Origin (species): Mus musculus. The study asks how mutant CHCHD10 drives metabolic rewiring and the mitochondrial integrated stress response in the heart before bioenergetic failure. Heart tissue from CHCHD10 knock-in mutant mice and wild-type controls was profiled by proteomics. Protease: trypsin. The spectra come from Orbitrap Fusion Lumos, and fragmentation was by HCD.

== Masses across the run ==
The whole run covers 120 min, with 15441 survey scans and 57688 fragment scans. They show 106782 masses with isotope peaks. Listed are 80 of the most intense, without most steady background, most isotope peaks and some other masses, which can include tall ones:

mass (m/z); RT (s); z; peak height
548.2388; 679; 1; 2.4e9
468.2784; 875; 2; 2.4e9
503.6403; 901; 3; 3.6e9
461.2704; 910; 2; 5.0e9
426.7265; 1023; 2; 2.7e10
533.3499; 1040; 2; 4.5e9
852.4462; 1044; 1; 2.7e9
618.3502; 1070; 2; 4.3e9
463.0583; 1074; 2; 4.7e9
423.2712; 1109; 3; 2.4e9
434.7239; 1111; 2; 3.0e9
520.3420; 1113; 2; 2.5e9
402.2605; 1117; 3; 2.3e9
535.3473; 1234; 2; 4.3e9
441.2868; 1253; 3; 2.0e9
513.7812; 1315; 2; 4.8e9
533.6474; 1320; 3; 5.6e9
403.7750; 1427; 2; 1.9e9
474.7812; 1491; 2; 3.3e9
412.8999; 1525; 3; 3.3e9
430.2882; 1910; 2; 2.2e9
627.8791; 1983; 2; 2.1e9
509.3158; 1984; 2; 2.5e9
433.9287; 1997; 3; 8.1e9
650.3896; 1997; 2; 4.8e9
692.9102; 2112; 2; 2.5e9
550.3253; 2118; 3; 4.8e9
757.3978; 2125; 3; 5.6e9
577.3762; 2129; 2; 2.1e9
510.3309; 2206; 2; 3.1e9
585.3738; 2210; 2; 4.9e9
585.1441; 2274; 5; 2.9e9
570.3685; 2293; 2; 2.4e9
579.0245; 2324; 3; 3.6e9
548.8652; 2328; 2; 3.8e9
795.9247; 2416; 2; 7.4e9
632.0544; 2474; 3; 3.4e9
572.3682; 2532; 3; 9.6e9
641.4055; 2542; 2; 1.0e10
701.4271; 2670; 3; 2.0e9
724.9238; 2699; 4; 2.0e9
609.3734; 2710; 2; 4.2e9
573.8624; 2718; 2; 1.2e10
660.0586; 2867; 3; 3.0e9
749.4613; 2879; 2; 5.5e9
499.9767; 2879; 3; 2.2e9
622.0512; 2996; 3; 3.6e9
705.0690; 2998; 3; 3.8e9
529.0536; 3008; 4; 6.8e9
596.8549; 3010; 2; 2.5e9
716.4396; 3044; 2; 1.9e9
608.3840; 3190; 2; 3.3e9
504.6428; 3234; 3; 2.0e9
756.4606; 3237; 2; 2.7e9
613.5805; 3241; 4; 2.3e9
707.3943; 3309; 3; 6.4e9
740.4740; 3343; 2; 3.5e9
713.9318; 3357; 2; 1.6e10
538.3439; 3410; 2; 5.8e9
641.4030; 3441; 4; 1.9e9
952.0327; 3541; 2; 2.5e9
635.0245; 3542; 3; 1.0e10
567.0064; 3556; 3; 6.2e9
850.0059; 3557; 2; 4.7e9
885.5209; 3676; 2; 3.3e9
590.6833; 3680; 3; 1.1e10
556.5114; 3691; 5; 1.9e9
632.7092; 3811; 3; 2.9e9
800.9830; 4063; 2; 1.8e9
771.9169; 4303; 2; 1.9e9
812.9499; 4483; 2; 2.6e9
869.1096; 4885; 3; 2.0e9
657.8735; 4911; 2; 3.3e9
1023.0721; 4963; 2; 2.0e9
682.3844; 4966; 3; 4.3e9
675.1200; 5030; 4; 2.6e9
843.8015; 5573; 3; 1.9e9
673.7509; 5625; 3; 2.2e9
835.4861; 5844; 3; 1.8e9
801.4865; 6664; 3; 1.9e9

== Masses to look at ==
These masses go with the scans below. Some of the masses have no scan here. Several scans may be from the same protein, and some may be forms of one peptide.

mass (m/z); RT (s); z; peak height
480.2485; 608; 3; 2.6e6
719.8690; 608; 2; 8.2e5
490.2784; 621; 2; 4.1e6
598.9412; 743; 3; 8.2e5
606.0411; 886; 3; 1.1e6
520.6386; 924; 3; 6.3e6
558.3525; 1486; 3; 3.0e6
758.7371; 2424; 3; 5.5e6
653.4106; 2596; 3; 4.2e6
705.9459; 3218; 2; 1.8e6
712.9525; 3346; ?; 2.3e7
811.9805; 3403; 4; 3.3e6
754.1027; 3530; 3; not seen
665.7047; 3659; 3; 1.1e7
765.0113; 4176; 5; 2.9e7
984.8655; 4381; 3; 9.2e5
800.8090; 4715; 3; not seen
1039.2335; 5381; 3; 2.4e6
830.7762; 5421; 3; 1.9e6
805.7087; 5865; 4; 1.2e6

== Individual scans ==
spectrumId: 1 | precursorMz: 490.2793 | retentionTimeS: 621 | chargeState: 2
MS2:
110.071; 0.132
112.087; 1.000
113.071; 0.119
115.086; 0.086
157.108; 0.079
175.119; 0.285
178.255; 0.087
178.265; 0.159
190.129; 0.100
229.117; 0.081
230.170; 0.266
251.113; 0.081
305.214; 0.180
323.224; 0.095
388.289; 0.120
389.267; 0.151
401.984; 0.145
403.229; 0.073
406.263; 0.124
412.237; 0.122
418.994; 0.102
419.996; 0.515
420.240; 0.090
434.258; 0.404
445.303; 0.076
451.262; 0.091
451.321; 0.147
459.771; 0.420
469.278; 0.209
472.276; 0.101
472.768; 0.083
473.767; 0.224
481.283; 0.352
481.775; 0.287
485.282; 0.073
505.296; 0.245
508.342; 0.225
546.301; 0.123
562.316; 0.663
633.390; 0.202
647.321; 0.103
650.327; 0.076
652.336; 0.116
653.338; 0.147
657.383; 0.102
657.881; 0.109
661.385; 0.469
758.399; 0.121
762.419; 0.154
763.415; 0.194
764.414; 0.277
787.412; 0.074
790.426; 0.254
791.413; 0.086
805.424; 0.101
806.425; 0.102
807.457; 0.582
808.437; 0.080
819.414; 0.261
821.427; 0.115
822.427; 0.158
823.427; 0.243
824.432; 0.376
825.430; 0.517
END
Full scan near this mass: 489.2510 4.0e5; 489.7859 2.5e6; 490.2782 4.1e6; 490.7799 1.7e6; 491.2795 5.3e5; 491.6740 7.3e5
Identified fragments: none
Peptide call: unknown

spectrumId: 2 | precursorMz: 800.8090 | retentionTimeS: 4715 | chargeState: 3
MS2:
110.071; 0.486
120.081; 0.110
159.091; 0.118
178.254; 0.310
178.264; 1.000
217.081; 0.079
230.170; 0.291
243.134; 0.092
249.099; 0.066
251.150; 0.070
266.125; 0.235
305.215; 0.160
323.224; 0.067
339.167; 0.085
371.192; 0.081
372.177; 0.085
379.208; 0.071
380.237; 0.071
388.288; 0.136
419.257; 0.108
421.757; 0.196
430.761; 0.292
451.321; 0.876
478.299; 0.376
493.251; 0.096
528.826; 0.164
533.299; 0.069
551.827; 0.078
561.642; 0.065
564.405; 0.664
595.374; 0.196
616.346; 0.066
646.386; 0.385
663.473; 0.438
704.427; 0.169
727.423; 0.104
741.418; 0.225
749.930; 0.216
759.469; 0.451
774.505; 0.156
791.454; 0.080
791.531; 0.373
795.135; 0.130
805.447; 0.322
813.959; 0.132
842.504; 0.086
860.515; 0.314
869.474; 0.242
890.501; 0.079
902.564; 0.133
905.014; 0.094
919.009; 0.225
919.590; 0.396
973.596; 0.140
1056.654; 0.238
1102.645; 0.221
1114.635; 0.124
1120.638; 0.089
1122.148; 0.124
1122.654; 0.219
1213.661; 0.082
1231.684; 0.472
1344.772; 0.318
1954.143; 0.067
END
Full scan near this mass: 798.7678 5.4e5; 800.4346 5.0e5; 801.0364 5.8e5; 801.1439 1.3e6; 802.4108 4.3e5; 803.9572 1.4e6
Identified fragments: 451.321: y1, 564.405: y2, 663.473: y3, 791.531: y4, 919.590: y5, 1056.654: y6, 528.826: y6(2+), 419.257: b1, 533.299: b3, 646.386: b4, 759.469: b5, 860.515: b6, 973.596: b7, 1102.645: b8, 1231.684: b9, 1344.772: b10, 741.418: b11(2+), 805.447: b12(2+), 869.474: b13(2+), 919.009: b14(2+), 774.505: y4-NH3, 902.564: y5-NH3, 842.504: b6-H2O, 795.135: parent-NH3(3+), 243.134: int(LE), 251.150: int(LH), 266.125: int(HQ), 372.177: int(LEE), 379.208: int(LHQ), 493.251: int(HQQV), 110.071: imm(H), 305.215: whole tag
Peptide call: [+304.2071]-NGGLITLEELHQQVLK[+304.2071] (very high)
From: Vacuolar-sorting protein SNF8 (Snf8, Q9CZ28)

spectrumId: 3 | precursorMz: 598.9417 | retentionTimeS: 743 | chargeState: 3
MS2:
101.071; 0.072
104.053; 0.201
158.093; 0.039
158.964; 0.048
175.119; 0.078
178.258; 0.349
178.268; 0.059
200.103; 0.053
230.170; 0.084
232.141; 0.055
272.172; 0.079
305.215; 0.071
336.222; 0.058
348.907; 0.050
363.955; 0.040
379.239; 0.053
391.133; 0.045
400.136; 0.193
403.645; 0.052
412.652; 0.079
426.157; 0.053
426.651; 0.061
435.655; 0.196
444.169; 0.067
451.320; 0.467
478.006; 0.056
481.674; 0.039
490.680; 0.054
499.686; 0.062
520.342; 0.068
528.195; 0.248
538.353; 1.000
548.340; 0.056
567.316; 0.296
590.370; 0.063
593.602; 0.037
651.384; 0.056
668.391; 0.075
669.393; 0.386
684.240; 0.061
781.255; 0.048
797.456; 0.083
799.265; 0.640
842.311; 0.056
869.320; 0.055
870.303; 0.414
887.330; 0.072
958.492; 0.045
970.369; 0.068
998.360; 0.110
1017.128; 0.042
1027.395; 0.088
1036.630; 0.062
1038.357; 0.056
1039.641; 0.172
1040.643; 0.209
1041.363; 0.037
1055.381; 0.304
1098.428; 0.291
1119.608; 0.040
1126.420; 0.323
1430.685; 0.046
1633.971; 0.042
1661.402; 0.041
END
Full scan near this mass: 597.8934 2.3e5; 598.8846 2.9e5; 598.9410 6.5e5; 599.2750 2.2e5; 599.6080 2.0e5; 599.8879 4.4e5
Identified fragments: 451.320: y1, 669.393: y3, 797.456: y5, 998.360: b5, 1055.381: b6, 1126.420: b7, 651.384: y3-H2O, 970.369: a5, 1098.428: a7, 104.053: imm(M), 305.215: whole tag
Peptide call: [+304.2071]-DDFMM[+15.9949]GASMK[+304.2071] with a calcium ion in place of two protons (+37.947 Da); the site is not settled (very low); else [+304.2071]-DDFM[+15.9949]MGASMK[+304.2071] + a calcium ion in place of two protons (+37.947 Da) (site open) (very low); else [+304.2071]-DDFM[+15.9949]MGAMSK[+304.2071] with a calcium ion in place of two protons (+37.947 Da) (unlocalised) (very low)
From: RRP15-like protein (Rrp15, Q9CYX7), if the peptide is right

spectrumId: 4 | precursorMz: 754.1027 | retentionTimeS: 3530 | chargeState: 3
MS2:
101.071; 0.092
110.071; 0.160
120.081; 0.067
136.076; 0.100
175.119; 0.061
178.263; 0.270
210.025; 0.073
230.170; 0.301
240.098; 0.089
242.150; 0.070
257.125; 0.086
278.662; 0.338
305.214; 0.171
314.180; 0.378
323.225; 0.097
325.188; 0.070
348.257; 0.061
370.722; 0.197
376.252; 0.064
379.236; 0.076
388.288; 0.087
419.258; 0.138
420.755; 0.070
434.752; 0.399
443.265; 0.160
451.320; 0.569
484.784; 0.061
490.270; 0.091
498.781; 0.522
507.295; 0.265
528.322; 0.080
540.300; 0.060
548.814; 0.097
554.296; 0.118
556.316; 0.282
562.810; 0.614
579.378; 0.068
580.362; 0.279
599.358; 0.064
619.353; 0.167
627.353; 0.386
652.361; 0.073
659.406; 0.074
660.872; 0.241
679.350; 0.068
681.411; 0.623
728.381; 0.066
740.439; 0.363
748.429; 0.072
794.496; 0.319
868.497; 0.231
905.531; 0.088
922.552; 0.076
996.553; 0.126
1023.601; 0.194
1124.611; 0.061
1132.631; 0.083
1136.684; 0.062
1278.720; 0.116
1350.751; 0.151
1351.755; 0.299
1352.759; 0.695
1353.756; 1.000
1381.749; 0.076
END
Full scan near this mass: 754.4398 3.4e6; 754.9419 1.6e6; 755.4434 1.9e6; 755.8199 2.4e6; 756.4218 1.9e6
Identified fragments: 451.320: y1, 580.362: y2, 681.411: y3, 794.496: y4, 922.552: y5, 1023.601: y6, 1136.684: y7, 419.258: b1, 556.316: b2, 278.662: b2(2+), 627.353: b3, 314.180: b3(2+), 740.439: b4, 370.722: b4(2+), 868.497: b5, 434.752: b5(2+), 996.553: b6, 498.781: b6(2+), 1124.611: b7, 562.810: b7(2+), 619.353: b8(2+), 905.531: y5-NH3, 490.270: b6-NH3(2+), 554.296: b7-NH3(2+), 660.872: b9-H2O(2+), 528.322: a2, 599.358: a3, 748.429: parent-NH3(3+), 242.150: int(LQ), 257.125: int(QQ), 101.071: imm(Q), 110.071: imm(H), 305.214: whole tag
Peptide call: [+304.2071]-NHALQQQLTQLTEK[+304.2071] (very high)
From: Early endosome antigen 1 (Eea1, Q8BL66)

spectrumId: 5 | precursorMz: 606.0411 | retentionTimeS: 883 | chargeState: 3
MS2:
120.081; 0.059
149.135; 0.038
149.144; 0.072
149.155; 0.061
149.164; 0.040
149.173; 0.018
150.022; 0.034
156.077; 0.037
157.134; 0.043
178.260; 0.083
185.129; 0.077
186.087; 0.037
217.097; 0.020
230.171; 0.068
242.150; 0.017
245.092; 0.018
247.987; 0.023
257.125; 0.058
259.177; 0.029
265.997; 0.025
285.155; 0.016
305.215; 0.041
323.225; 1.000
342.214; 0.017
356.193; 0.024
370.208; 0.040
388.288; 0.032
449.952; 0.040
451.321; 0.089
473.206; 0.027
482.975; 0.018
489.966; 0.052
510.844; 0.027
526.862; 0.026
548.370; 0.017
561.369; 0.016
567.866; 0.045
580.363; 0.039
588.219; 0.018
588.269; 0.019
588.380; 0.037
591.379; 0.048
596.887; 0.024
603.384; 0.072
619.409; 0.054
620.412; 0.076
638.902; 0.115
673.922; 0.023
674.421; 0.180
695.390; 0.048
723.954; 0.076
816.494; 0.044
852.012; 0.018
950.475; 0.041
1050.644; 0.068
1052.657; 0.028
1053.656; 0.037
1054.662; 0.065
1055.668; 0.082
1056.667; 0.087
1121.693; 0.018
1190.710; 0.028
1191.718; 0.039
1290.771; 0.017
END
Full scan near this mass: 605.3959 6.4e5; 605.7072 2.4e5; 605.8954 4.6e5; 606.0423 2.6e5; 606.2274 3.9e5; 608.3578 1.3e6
Identified fragments: 156.077: y1, 588.380: y2, 510.844: y3(2+), 567.866: y4(2+), 603.384: y5(2+), 638.902: y6(2+), 674.421: y7(2+), 723.954: y8(2+), 816.494: y10(2+), 852.012: y11(2+), 185.129: b2, 242.150: b3, 370.208: b4, 157.134: a2, 342.214: a4, 257.125: int(AGQ), 285.155: int(GQV), 356.193: int(AGQV), 305.215: whole tag
Peptide call: IAGQVAAANK[+304.2071]K[+304.2071]H (very high)
From: Small ribosomal subunit protein eS19 (Rps19, Q9CZX8)

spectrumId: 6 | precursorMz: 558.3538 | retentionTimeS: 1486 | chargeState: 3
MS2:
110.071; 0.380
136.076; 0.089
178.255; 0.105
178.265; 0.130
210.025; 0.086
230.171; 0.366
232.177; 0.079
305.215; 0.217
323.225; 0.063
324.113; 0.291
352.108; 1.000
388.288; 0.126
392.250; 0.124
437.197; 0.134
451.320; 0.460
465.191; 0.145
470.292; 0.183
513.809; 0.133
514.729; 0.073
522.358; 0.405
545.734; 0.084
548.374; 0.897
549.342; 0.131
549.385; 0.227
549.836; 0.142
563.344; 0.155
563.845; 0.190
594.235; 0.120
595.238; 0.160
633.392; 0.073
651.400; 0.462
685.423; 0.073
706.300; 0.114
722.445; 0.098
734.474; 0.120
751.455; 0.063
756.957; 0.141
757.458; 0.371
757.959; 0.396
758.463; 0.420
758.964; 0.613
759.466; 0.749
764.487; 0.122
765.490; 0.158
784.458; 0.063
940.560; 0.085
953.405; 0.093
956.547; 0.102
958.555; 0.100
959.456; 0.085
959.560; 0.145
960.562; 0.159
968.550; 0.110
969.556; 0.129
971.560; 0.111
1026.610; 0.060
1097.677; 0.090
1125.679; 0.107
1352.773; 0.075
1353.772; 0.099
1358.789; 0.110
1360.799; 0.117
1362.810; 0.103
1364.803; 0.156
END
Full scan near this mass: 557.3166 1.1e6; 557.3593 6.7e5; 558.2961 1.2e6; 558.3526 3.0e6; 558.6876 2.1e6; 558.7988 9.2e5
Identified fragments: 451.320: y1, 548.374: y2, 734.474: y4, 392.250: b1, 470.292: b3(2+), 1026.610: b4, 513.809: b4(2+), 1125.679: b5, 563.344: b5(2+), 1097.677: a5, 305.215: whole tag, 563.845: b5(2+) 13C
Peptide call: [+304.2071]-SK[+304.2071]DSVPK[+304.2071] (very high)
From: Alcohol dehydrogenase 1 (Adh1, P00329) (or a close relative)

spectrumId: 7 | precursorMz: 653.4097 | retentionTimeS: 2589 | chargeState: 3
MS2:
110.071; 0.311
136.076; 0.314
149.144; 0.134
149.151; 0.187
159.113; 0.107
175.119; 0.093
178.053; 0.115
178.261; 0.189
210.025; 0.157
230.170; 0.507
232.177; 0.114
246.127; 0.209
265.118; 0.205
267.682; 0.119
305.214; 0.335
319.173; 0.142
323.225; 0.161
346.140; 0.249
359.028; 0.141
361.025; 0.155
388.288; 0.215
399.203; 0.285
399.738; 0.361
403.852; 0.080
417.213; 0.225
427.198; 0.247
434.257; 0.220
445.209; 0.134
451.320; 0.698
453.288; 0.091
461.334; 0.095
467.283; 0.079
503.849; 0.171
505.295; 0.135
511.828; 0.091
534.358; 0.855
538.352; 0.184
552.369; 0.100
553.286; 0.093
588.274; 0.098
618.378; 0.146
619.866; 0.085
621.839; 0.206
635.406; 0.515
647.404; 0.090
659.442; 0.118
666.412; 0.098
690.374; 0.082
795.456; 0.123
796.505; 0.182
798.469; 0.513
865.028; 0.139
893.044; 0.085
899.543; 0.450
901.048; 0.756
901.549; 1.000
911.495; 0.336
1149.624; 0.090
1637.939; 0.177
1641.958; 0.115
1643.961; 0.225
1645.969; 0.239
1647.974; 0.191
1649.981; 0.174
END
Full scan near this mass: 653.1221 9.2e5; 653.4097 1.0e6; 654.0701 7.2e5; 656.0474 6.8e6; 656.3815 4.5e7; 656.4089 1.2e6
Identified fragments: 451.320: y1, 538.352: y2, 666.412: y3, 795.456: y4, 434.257: b1, 505.295: b2, 618.378: b3, 647.404: parent-H2O(3+), 305.214: whole tag
Peptide call: [+304.2071]-EALLK[+304.2071]EQSK[+304.2071] (high)
From: Early endosome antigen 1 (Eea1, Q8BL66)

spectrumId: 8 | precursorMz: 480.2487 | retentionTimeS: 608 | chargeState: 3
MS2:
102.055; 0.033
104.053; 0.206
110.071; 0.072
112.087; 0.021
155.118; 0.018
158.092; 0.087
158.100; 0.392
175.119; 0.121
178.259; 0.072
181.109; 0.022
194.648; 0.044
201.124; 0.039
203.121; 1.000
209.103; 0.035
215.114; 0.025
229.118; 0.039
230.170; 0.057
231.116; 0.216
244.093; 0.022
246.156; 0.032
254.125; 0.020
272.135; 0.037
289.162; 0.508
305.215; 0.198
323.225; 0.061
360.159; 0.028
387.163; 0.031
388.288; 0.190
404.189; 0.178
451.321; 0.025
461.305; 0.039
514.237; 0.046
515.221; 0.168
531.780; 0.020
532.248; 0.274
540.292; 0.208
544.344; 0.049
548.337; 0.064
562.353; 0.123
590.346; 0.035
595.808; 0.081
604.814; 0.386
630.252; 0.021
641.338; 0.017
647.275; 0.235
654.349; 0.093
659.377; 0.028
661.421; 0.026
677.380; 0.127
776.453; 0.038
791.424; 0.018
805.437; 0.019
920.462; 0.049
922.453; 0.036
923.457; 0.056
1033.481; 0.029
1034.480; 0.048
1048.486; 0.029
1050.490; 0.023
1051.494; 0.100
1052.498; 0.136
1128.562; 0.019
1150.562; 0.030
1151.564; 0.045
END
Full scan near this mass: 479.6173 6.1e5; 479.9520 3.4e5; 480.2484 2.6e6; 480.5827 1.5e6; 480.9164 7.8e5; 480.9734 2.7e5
Identified fragments: 175.119: y1, 289.162: y3, 404.189: y4, 532.248: y5, 647.275: y6, 540.292: y7(2+), 604.814: y8(2+), 654.349: y9(2+), 231.116: b2, 360.159: b3, 158.092: y1-NH3, 215.114: y2-NH3, 272.135: y3-NH3, 387.163: y4-NH3, 514.237: y5-H2O, 515.221: y5-NH3, 630.252: y6-NH3, 531.780: y7-NH3(2+), 595.808: y8-H2O(2+), 203.121: a2, 201.124: int(VE-CO), 229.118: int(VE), 244.093: int(DQ), 544.344: int(EK[+304.2071]-H2O), 548.337: int(K[+304.2071]D), 562.353: int(EK[+304.2071]), 661.421: int(VEK[+304.2071]), 677.380: int(EK[+304.2071]D), 776.453: int(VEK[+304.2071]D), 791.424: int(K[+304.2071]DQD), 805.437: int(EK[+304.2071]DQ), 102.055: imm(E), 104.053: imm(M), 112.087: imm(R-NH3), 305.215: whole tag
Peptide call: MVEK[+304.2071]DQDGGR (very high)
From: Small ribosomal subunit protein eS19 (Rps19, Q9CZX8)

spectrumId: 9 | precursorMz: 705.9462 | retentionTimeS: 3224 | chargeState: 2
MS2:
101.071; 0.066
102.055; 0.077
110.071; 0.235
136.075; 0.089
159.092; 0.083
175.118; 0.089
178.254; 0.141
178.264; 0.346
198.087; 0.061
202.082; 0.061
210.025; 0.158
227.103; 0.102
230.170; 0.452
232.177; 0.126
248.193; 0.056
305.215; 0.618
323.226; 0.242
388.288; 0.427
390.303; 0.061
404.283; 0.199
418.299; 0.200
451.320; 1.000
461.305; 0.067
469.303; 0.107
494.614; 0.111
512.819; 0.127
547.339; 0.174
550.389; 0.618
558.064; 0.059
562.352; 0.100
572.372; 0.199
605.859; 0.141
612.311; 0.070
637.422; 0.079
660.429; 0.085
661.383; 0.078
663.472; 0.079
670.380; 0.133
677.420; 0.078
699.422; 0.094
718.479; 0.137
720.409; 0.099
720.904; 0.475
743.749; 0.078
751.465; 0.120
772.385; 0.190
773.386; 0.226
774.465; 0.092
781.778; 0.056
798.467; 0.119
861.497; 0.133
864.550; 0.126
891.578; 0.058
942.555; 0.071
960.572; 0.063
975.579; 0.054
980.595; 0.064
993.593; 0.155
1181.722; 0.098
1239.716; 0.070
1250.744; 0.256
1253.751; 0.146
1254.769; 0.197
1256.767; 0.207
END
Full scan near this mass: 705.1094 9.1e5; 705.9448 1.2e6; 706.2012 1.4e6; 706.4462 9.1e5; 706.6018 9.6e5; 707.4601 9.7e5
Identified fragments: 451.320: y1, 550.389: y2, 637.422: y3, 751.465: y4, 864.550: y5, 993.593: y6, 418.299: b1, 547.339: b2, 660.429: b3, 774.465: b4, 861.497: b5, 960.572: b6, 975.579: y6-H2O, 942.555: b6-H2O, 390.303: a1, 102.055: imm(E), 305.215: whole tag
Peptide call: [+304.2071]-IELNSVK[+304.2071] (very high)
From: Early endosome antigen 1 (Eea1, Q8BL66)

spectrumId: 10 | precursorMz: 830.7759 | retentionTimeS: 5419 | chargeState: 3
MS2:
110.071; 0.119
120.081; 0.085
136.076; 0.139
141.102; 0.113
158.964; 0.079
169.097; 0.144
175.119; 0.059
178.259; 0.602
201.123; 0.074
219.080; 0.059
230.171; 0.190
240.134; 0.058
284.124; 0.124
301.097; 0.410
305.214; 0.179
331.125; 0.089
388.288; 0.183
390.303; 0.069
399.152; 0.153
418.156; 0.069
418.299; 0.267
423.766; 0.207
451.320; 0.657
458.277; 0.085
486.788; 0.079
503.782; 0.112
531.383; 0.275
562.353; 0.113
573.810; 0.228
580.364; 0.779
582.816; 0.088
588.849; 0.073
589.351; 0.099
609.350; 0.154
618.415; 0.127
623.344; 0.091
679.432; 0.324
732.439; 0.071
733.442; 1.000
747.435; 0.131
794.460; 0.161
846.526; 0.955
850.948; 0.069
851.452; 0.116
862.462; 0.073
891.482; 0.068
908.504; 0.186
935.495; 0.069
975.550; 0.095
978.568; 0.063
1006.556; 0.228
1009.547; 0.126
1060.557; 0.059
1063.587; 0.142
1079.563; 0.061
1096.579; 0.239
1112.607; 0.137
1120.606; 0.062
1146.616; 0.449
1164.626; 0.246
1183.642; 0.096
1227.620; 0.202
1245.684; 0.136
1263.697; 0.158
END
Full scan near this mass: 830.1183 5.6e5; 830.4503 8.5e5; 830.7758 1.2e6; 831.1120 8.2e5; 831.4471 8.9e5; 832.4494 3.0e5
Identified fragments: 451.320: y1, 580.364: y2, 679.432: y3, 794.460: y4, 908.504: y5, 1009.547: y6, 1096.579: y7, 1227.620: y8, 418.299: b1, 531.383: b2, 618.415: b3, 733.442: b4, 846.526: b5, 1006.556: b6, 1063.587: b7, 1164.626: b8, 1263.697: b9, 562.353: y2-H2O, 891.482: y5-NH3, 1079.563: y7-NH3, 1146.616: b8-H2O, 1245.684: b9-H2O, 390.303: a1, 978.568: a6, 201.123: int(LS), 219.080: int(MS), 331.125: int(TND), 418.156: int(STND), 305.214: whole tag
Peptide call: [+304.2071]-LLSDLC[+57.0215]GTVMSTNDVEK[+304.2071] (very high)
From: Programmed cell death protein 4 (Pdcd4, Q61823)

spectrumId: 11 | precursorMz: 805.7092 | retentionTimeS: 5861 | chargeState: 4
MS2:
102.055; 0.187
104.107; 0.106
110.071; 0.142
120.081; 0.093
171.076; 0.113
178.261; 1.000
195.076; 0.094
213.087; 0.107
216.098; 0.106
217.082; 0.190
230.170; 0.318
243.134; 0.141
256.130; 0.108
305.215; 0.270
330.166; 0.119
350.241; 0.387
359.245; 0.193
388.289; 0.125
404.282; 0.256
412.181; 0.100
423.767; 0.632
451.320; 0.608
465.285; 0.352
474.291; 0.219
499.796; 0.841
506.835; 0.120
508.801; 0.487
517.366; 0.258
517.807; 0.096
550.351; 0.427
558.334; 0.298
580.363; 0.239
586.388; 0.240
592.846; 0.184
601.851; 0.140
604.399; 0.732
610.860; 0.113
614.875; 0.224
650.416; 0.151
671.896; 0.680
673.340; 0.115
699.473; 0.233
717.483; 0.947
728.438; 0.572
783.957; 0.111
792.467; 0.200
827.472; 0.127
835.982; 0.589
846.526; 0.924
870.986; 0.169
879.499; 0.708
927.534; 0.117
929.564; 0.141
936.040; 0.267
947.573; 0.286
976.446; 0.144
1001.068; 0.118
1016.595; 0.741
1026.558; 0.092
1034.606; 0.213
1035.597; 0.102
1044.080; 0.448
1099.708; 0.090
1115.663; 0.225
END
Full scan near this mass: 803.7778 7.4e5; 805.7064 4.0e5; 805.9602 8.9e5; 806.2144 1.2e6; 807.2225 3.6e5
Identified fragments: 451.320: y1, 580.363: y2, 506.835: y3(2+), 550.351: y4(2+), 614.875: y5(2+), 671.896: y6(2+), 728.438: y7(2+), 792.467: y8(2+), 835.982: y9(2+), 879.499: y10(2+), 936.040: y11(2+), 1044.080: y13(2+), 404.282: b1, 517.366: b2, 604.399: b3, 717.483: b4, 846.526: b5, 947.573: b6, 1034.606: b7, 783.957: y8-NH3(2+), 827.472: y9-NH3(2+), 870.986: y10-NH3(2+), 927.534: y11-NH3(2+), 586.388: b3-H2O, 699.473: b4-H2O, 929.564: b6-H2O, 1016.595: b7-H2O, 1115.663: b8-H2O, 216.098: int(SQ), 217.082: int(SE), 243.134: int(LE), 330.166: int(SLE), 102.055: imm(E), 305.215: whole tag
Peptide call: [+304.2071]-VLSLETSVSELSSQLNESK[+304.2071]EK[+304.2071] (very high)
From: Early endosome antigen 1 (Eea1, Q8BL66)

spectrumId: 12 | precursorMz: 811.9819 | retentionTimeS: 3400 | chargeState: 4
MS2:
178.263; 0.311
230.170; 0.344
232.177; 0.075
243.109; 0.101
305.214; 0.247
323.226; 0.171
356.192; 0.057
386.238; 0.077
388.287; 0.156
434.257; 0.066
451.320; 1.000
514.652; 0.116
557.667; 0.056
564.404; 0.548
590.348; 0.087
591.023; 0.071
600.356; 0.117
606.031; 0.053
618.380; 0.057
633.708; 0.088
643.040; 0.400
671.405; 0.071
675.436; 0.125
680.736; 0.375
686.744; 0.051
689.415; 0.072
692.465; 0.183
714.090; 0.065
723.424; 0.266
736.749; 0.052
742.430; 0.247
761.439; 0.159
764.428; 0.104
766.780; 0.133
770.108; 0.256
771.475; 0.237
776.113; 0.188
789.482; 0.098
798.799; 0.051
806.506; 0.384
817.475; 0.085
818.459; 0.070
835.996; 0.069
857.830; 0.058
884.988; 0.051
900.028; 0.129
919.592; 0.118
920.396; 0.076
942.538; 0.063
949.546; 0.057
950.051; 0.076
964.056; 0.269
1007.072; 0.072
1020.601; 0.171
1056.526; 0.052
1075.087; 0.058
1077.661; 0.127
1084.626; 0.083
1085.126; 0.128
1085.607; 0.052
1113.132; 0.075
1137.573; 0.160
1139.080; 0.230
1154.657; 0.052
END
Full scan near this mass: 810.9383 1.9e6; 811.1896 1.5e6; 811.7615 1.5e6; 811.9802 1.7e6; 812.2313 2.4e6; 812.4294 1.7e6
Identified fragments: 451.320: y1, 564.404: y2, 692.465: y3, 806.506: y4, 919.592: y5, 1077.661: y7, 771.475: b5(2+), 514.652: b5(3+), 835.996: b6(2+), 557.667: b6(3+), 900.028: b7(2+), 600.356: b7(3+), 964.056: b8(2+), 643.040: b8(3+), 1020.601: b9(2+), 680.736: b9(3+), 1084.626: b10(2+), 723.424: b10(3+), 1113.132: b11(2+), 742.430: b11(3+), 776.113: b12(3+), 675.436: y3-NH3, 789.482: y4-NH3, 1154.657: b12-H2O(2+), 243.109: int(NQ), 356.192: int(INQ), 305.214: whole tag, 1085.126: b10(2+) 13C
Peptide call: [+304.2071]-QK[+304.2071]EK[+304.2071]DEQQLQGTINQLK[+304.2071] (very high)
From: Early endosome antigen 1 (Eea1, Q8BL66)

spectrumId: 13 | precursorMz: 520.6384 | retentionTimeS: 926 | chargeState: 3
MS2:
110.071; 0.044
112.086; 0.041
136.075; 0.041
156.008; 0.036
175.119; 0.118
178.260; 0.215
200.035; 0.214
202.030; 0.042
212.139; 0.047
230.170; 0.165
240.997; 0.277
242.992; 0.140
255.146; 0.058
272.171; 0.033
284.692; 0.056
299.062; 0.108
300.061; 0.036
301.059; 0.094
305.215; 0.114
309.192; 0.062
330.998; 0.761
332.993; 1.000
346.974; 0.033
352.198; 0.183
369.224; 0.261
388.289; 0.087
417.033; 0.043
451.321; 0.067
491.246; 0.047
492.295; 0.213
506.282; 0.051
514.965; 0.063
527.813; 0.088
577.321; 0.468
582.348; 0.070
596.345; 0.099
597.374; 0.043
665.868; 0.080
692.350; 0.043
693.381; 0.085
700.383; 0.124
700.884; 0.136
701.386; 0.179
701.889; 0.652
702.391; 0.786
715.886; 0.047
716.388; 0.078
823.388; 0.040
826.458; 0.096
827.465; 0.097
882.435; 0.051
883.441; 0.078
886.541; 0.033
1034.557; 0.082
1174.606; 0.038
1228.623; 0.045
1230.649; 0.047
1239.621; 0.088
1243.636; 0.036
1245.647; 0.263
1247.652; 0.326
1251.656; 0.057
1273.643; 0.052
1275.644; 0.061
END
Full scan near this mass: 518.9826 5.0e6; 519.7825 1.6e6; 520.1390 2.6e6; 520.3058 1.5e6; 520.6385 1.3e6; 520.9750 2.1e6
Identified fragments: 175.119: y1, 272.171: y2, 369.224: y3, 506.282: y4, 577.321: y5, 692.350: y6, 823.388: y7, 492.295: b3(2+), 527.813: b4(2+), 596.345: b5(2+), 255.146: y2-NH3, 352.198: y3-NH3, 514.965: parent-NH3(3+), 110.071: imm(H), 112.086: imm(R-NH3), 305.215: whole tag
Peptide call: [+304.2071]-K[+304.2071]MDAHPPR (very high)
From: Gelsolin (Gsn, P13020)

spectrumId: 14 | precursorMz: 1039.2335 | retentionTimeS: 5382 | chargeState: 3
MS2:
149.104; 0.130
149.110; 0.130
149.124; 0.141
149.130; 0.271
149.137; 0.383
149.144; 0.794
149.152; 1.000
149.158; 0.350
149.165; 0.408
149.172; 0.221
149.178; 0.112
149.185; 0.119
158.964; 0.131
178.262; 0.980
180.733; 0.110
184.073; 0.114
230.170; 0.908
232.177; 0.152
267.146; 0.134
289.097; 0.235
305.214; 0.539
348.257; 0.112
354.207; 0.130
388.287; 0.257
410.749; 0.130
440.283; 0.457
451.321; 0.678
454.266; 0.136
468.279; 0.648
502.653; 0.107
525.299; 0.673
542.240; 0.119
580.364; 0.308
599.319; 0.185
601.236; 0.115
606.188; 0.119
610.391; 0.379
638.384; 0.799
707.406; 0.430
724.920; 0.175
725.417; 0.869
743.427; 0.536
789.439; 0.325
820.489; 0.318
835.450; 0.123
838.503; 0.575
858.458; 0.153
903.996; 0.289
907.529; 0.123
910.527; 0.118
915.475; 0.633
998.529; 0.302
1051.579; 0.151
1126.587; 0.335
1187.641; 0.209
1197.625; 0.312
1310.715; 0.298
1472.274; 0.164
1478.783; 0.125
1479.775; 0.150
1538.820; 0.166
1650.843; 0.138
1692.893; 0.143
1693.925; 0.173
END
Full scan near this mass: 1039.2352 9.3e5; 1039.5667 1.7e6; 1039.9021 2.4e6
Identified fragments: 451.321: y1, 580.364: y2, 743.427: y3, 858.458: y4, 915.475: y5, 724.920: y7(2+), 789.439: y8(2+), 1692.893: y9, 468.279: b1, 525.299: b2, 638.384: b3, 725.417: b4, 838.503: b5, 998.529: b6, 1126.587: b7, 1197.625: b8, 1310.715: b9, 1538.820: b11, 1187.641: y15-NH3(2+), 707.406: b4-H2O, 820.489: b5-H2O, 1650.843: b12-NH3, 440.283: a1, 610.391: a3, 289.097: int(C[+57.0215]Q), 305.214: whole tag
Peptide call: [+304.2071]-YGISLC[+57.0215]QAILDETK[+304.2071]GDYEK[+304.2071] (very high)
From: Annexin A1 (Anxa1, P10107)

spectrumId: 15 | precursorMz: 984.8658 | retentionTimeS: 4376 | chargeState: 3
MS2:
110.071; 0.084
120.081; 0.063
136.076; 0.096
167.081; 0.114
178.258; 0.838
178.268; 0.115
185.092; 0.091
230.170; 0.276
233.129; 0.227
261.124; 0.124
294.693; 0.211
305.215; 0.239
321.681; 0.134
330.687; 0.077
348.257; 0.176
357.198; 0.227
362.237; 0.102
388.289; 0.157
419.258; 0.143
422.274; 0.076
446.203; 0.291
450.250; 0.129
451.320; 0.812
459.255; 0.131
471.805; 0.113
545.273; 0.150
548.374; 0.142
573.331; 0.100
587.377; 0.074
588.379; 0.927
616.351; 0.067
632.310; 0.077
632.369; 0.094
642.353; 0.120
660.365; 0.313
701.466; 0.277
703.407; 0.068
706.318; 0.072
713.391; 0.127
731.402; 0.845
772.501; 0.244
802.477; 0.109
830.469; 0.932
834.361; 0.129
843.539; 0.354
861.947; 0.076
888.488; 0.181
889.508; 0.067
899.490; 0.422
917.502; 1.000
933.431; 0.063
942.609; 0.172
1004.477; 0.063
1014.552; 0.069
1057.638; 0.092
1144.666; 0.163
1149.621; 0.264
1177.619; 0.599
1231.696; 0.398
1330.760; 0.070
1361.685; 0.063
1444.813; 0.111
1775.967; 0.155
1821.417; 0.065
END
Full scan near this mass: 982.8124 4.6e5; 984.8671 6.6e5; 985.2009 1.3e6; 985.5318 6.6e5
Identified fragments: 451.320: y1, 588.379: y2, 294.693: y2(2+), 701.466: y3, 772.501: y4, 843.539: y5, 422.274: y5(2+), 942.609: y6, 471.805: y6(2+), 1057.638: y7, 1144.666: y8, 1231.696: y9, 616.351: y9(2+), 1330.760: y10, 1444.813: y11, 1775.967: y14, 888.488: y14(2+), 362.237: b1, 419.258: b2, 573.331: b4, 660.365: b5, 731.402: b6, 830.469: b7, 917.502: b8, 1014.552: b9, 1177.619: b10, 642.353: b5-H2O, 713.391: b6-H2O, 899.490: b8-H2O, 632.369: a5, 703.407: a6, 802.477: a7, 889.508: a8, 1149.621: a10, 167.081: int(SP-H2O), 185.092: int(SP), 233.129: int(PY-CO), 261.124: int(PY), 446.203: int(PSFN), 545.273: int(PSFNV), 706.318: int(PYPSFN), 110.071: imm(H), 120.081: imm(F), 136.076: imm(Y), 305.215: whole tag
Peptide call: [+304.2071]-GGPGSAVSPYPSFNVSSDVAALHK[+304.2071] (very high)
From: Annexin A1 (Anxa1, P10107)

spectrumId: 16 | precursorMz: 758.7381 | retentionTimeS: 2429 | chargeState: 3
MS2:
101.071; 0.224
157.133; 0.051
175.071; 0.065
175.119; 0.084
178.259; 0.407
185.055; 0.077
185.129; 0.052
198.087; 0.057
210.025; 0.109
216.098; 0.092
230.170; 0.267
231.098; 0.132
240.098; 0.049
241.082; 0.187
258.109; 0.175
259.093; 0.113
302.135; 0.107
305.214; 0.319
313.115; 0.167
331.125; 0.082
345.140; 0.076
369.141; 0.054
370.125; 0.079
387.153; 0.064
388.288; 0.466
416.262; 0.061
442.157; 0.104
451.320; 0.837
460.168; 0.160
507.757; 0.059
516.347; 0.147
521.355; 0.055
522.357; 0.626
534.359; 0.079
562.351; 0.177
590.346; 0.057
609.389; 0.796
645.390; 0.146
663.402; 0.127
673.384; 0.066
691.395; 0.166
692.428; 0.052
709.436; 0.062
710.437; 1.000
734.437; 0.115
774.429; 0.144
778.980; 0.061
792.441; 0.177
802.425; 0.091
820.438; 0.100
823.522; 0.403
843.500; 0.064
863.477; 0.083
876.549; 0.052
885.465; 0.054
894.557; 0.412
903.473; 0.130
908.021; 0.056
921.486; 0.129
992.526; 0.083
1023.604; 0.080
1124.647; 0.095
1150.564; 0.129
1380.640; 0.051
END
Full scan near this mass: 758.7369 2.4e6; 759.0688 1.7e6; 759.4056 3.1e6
Identified fragments: 451.320: y1, 522.357: y2, 609.389: y3, 710.437: y4, 823.522: y5, 894.557: y6, 1023.604: y7, 1124.647: y8, 778.980: y9(2+), 843.500: y10(2+), 908.021: y11(2+), 331.125: b3, 460.168: b4, 1150.564: b7, 1380.640: b9, 692.428: y4-H2O, 876.549: y6-H2O, 185.055: b2-H2O, 313.115: b3-H2O, 442.157: b4-H2O, 175.071: a2, 157.133: int(AL-CO), 185.129: int(AL), 198.087: int(SQ-H2O), 216.098: int(SQ), 231.098: int(TE), 240.098: int(QE-H2O), 241.082: int(EE-H2O), 258.109: int(QE), 259.093: int(EE), 302.135: int(TEA), 345.140: int(SQE), 369.141: int(QEE-H2O), 387.153: int(QEE), 516.347: int(K[+304.2071]T-H2O), 534.359: int(K[+304.2071]T), 562.351: int(EK[+304.2071]), 645.390: int(EK[+304.2071]T-H2O), 663.402: int(EK[+304.2071]T), 673.384: int(EEK[+304.2071]-H2O), 691.395: int(EEK[+304.2071]), 734.437: int(K[+304.2071]TEA), 792.441: int(EEK[+304.2071]T), 820.438: int(EEEK[+304.2071]), 101.071: imm(Q), 305.214: whole tag
Peptide call: DSQEEEK[+304.2071]TEALTSAK[+304.2071] (very high)
From: Gelsolin (Gsn, P13020)

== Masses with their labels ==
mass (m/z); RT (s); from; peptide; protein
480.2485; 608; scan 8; MVEK[+304.2071]DQDGGR; Rps19
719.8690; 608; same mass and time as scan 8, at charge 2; MVEK[+304.2071]DQDGGR; Rps19
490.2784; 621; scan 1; unassigned; -
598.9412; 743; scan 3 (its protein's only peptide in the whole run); [+304.2071]-DDFMM[+15.9949]GASMK[+304.2071] with a calcium ion in place of two protons (+37.947 Da); the site is not settled (only a guess); Rrp15, if the peptide is right (rests on one peptide)
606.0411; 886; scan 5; IAGQVAAANK[+304.2071]K[+304.2071]H; Rps19
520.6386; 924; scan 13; [+304.2071]-K[+304.2071]MDAHPPR; Gsn
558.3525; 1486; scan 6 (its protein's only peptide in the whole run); [+304.2071]-SK[+304.2071]DSVPK[+304.2071]; Adh1 (or a close relative) (rests on one peptide)
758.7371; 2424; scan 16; DSQEEEK[+304.2071]TEALTSAK[+304.2071]; Gsn
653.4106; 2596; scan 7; [+304.2071]-EALLK[+304.2071]EQSK[+304.2071]; Eea1
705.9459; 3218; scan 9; [+304.2071]-IELNSVK[+304.2071]; Eea1
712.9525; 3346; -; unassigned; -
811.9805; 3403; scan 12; [+304.2071]-QK[+304.2071]EK[+304.2071]DEQQLQGTINQLK[+304.2071]; Eea1
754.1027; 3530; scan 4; [+304.2071]-NHALQQQLTQLTEK[+304.2071]; Eea1
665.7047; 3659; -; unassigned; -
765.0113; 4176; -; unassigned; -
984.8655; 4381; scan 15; [+304.2071]-GGPGSAVSPYPSFNVSSDVAALHK[+304.2071]; Anxa1
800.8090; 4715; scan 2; [+304.2071]-NGGLITLEELHQQVLK[+304.2071]; Snf8
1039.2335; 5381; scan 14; [+304.2071]-YGISLC[+57.0215]QAILDETK[+304.2071]GDYEK[+304.2071]; Anxa1
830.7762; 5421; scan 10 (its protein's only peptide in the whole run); [+304.2071]-LLSDLC[+57.0215]GTVMSTNDVEK[+304.2071]; Pdcd4 (rests on one peptide)
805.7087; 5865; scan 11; [+304.2071]-VLSLETSVSELSSQLNESK[+304.2071]EK[+304.2071]; Eea1

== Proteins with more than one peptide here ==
- Scans 4, 7, 9, 11 and 12: 5 peptides of Early endosome antigen 1 (Eea1, Q8BL66). These scans cover residues 570-583, 616-636, 931-937, 949-965 and 1095-1103 of its 1411 residues.
- Scans 5 and 8: 2 peptides of Small ribosomal subunit protein eS19 (Rps19, Q9CZX8). These scans cover residues 112-121 and 134-145 of its 145 residues.
- Scans 13 and 16: 2 peptides of Gelsolin (Gsn, P13020). These scans cover residues 659-666 and 712-726 of its 780 residues.
- Scans 14 and 15: 2 peptides of Annexin A1 (Anxa1, P10107). These scans cover residues 30-53 and 319-337 of its 346 residues.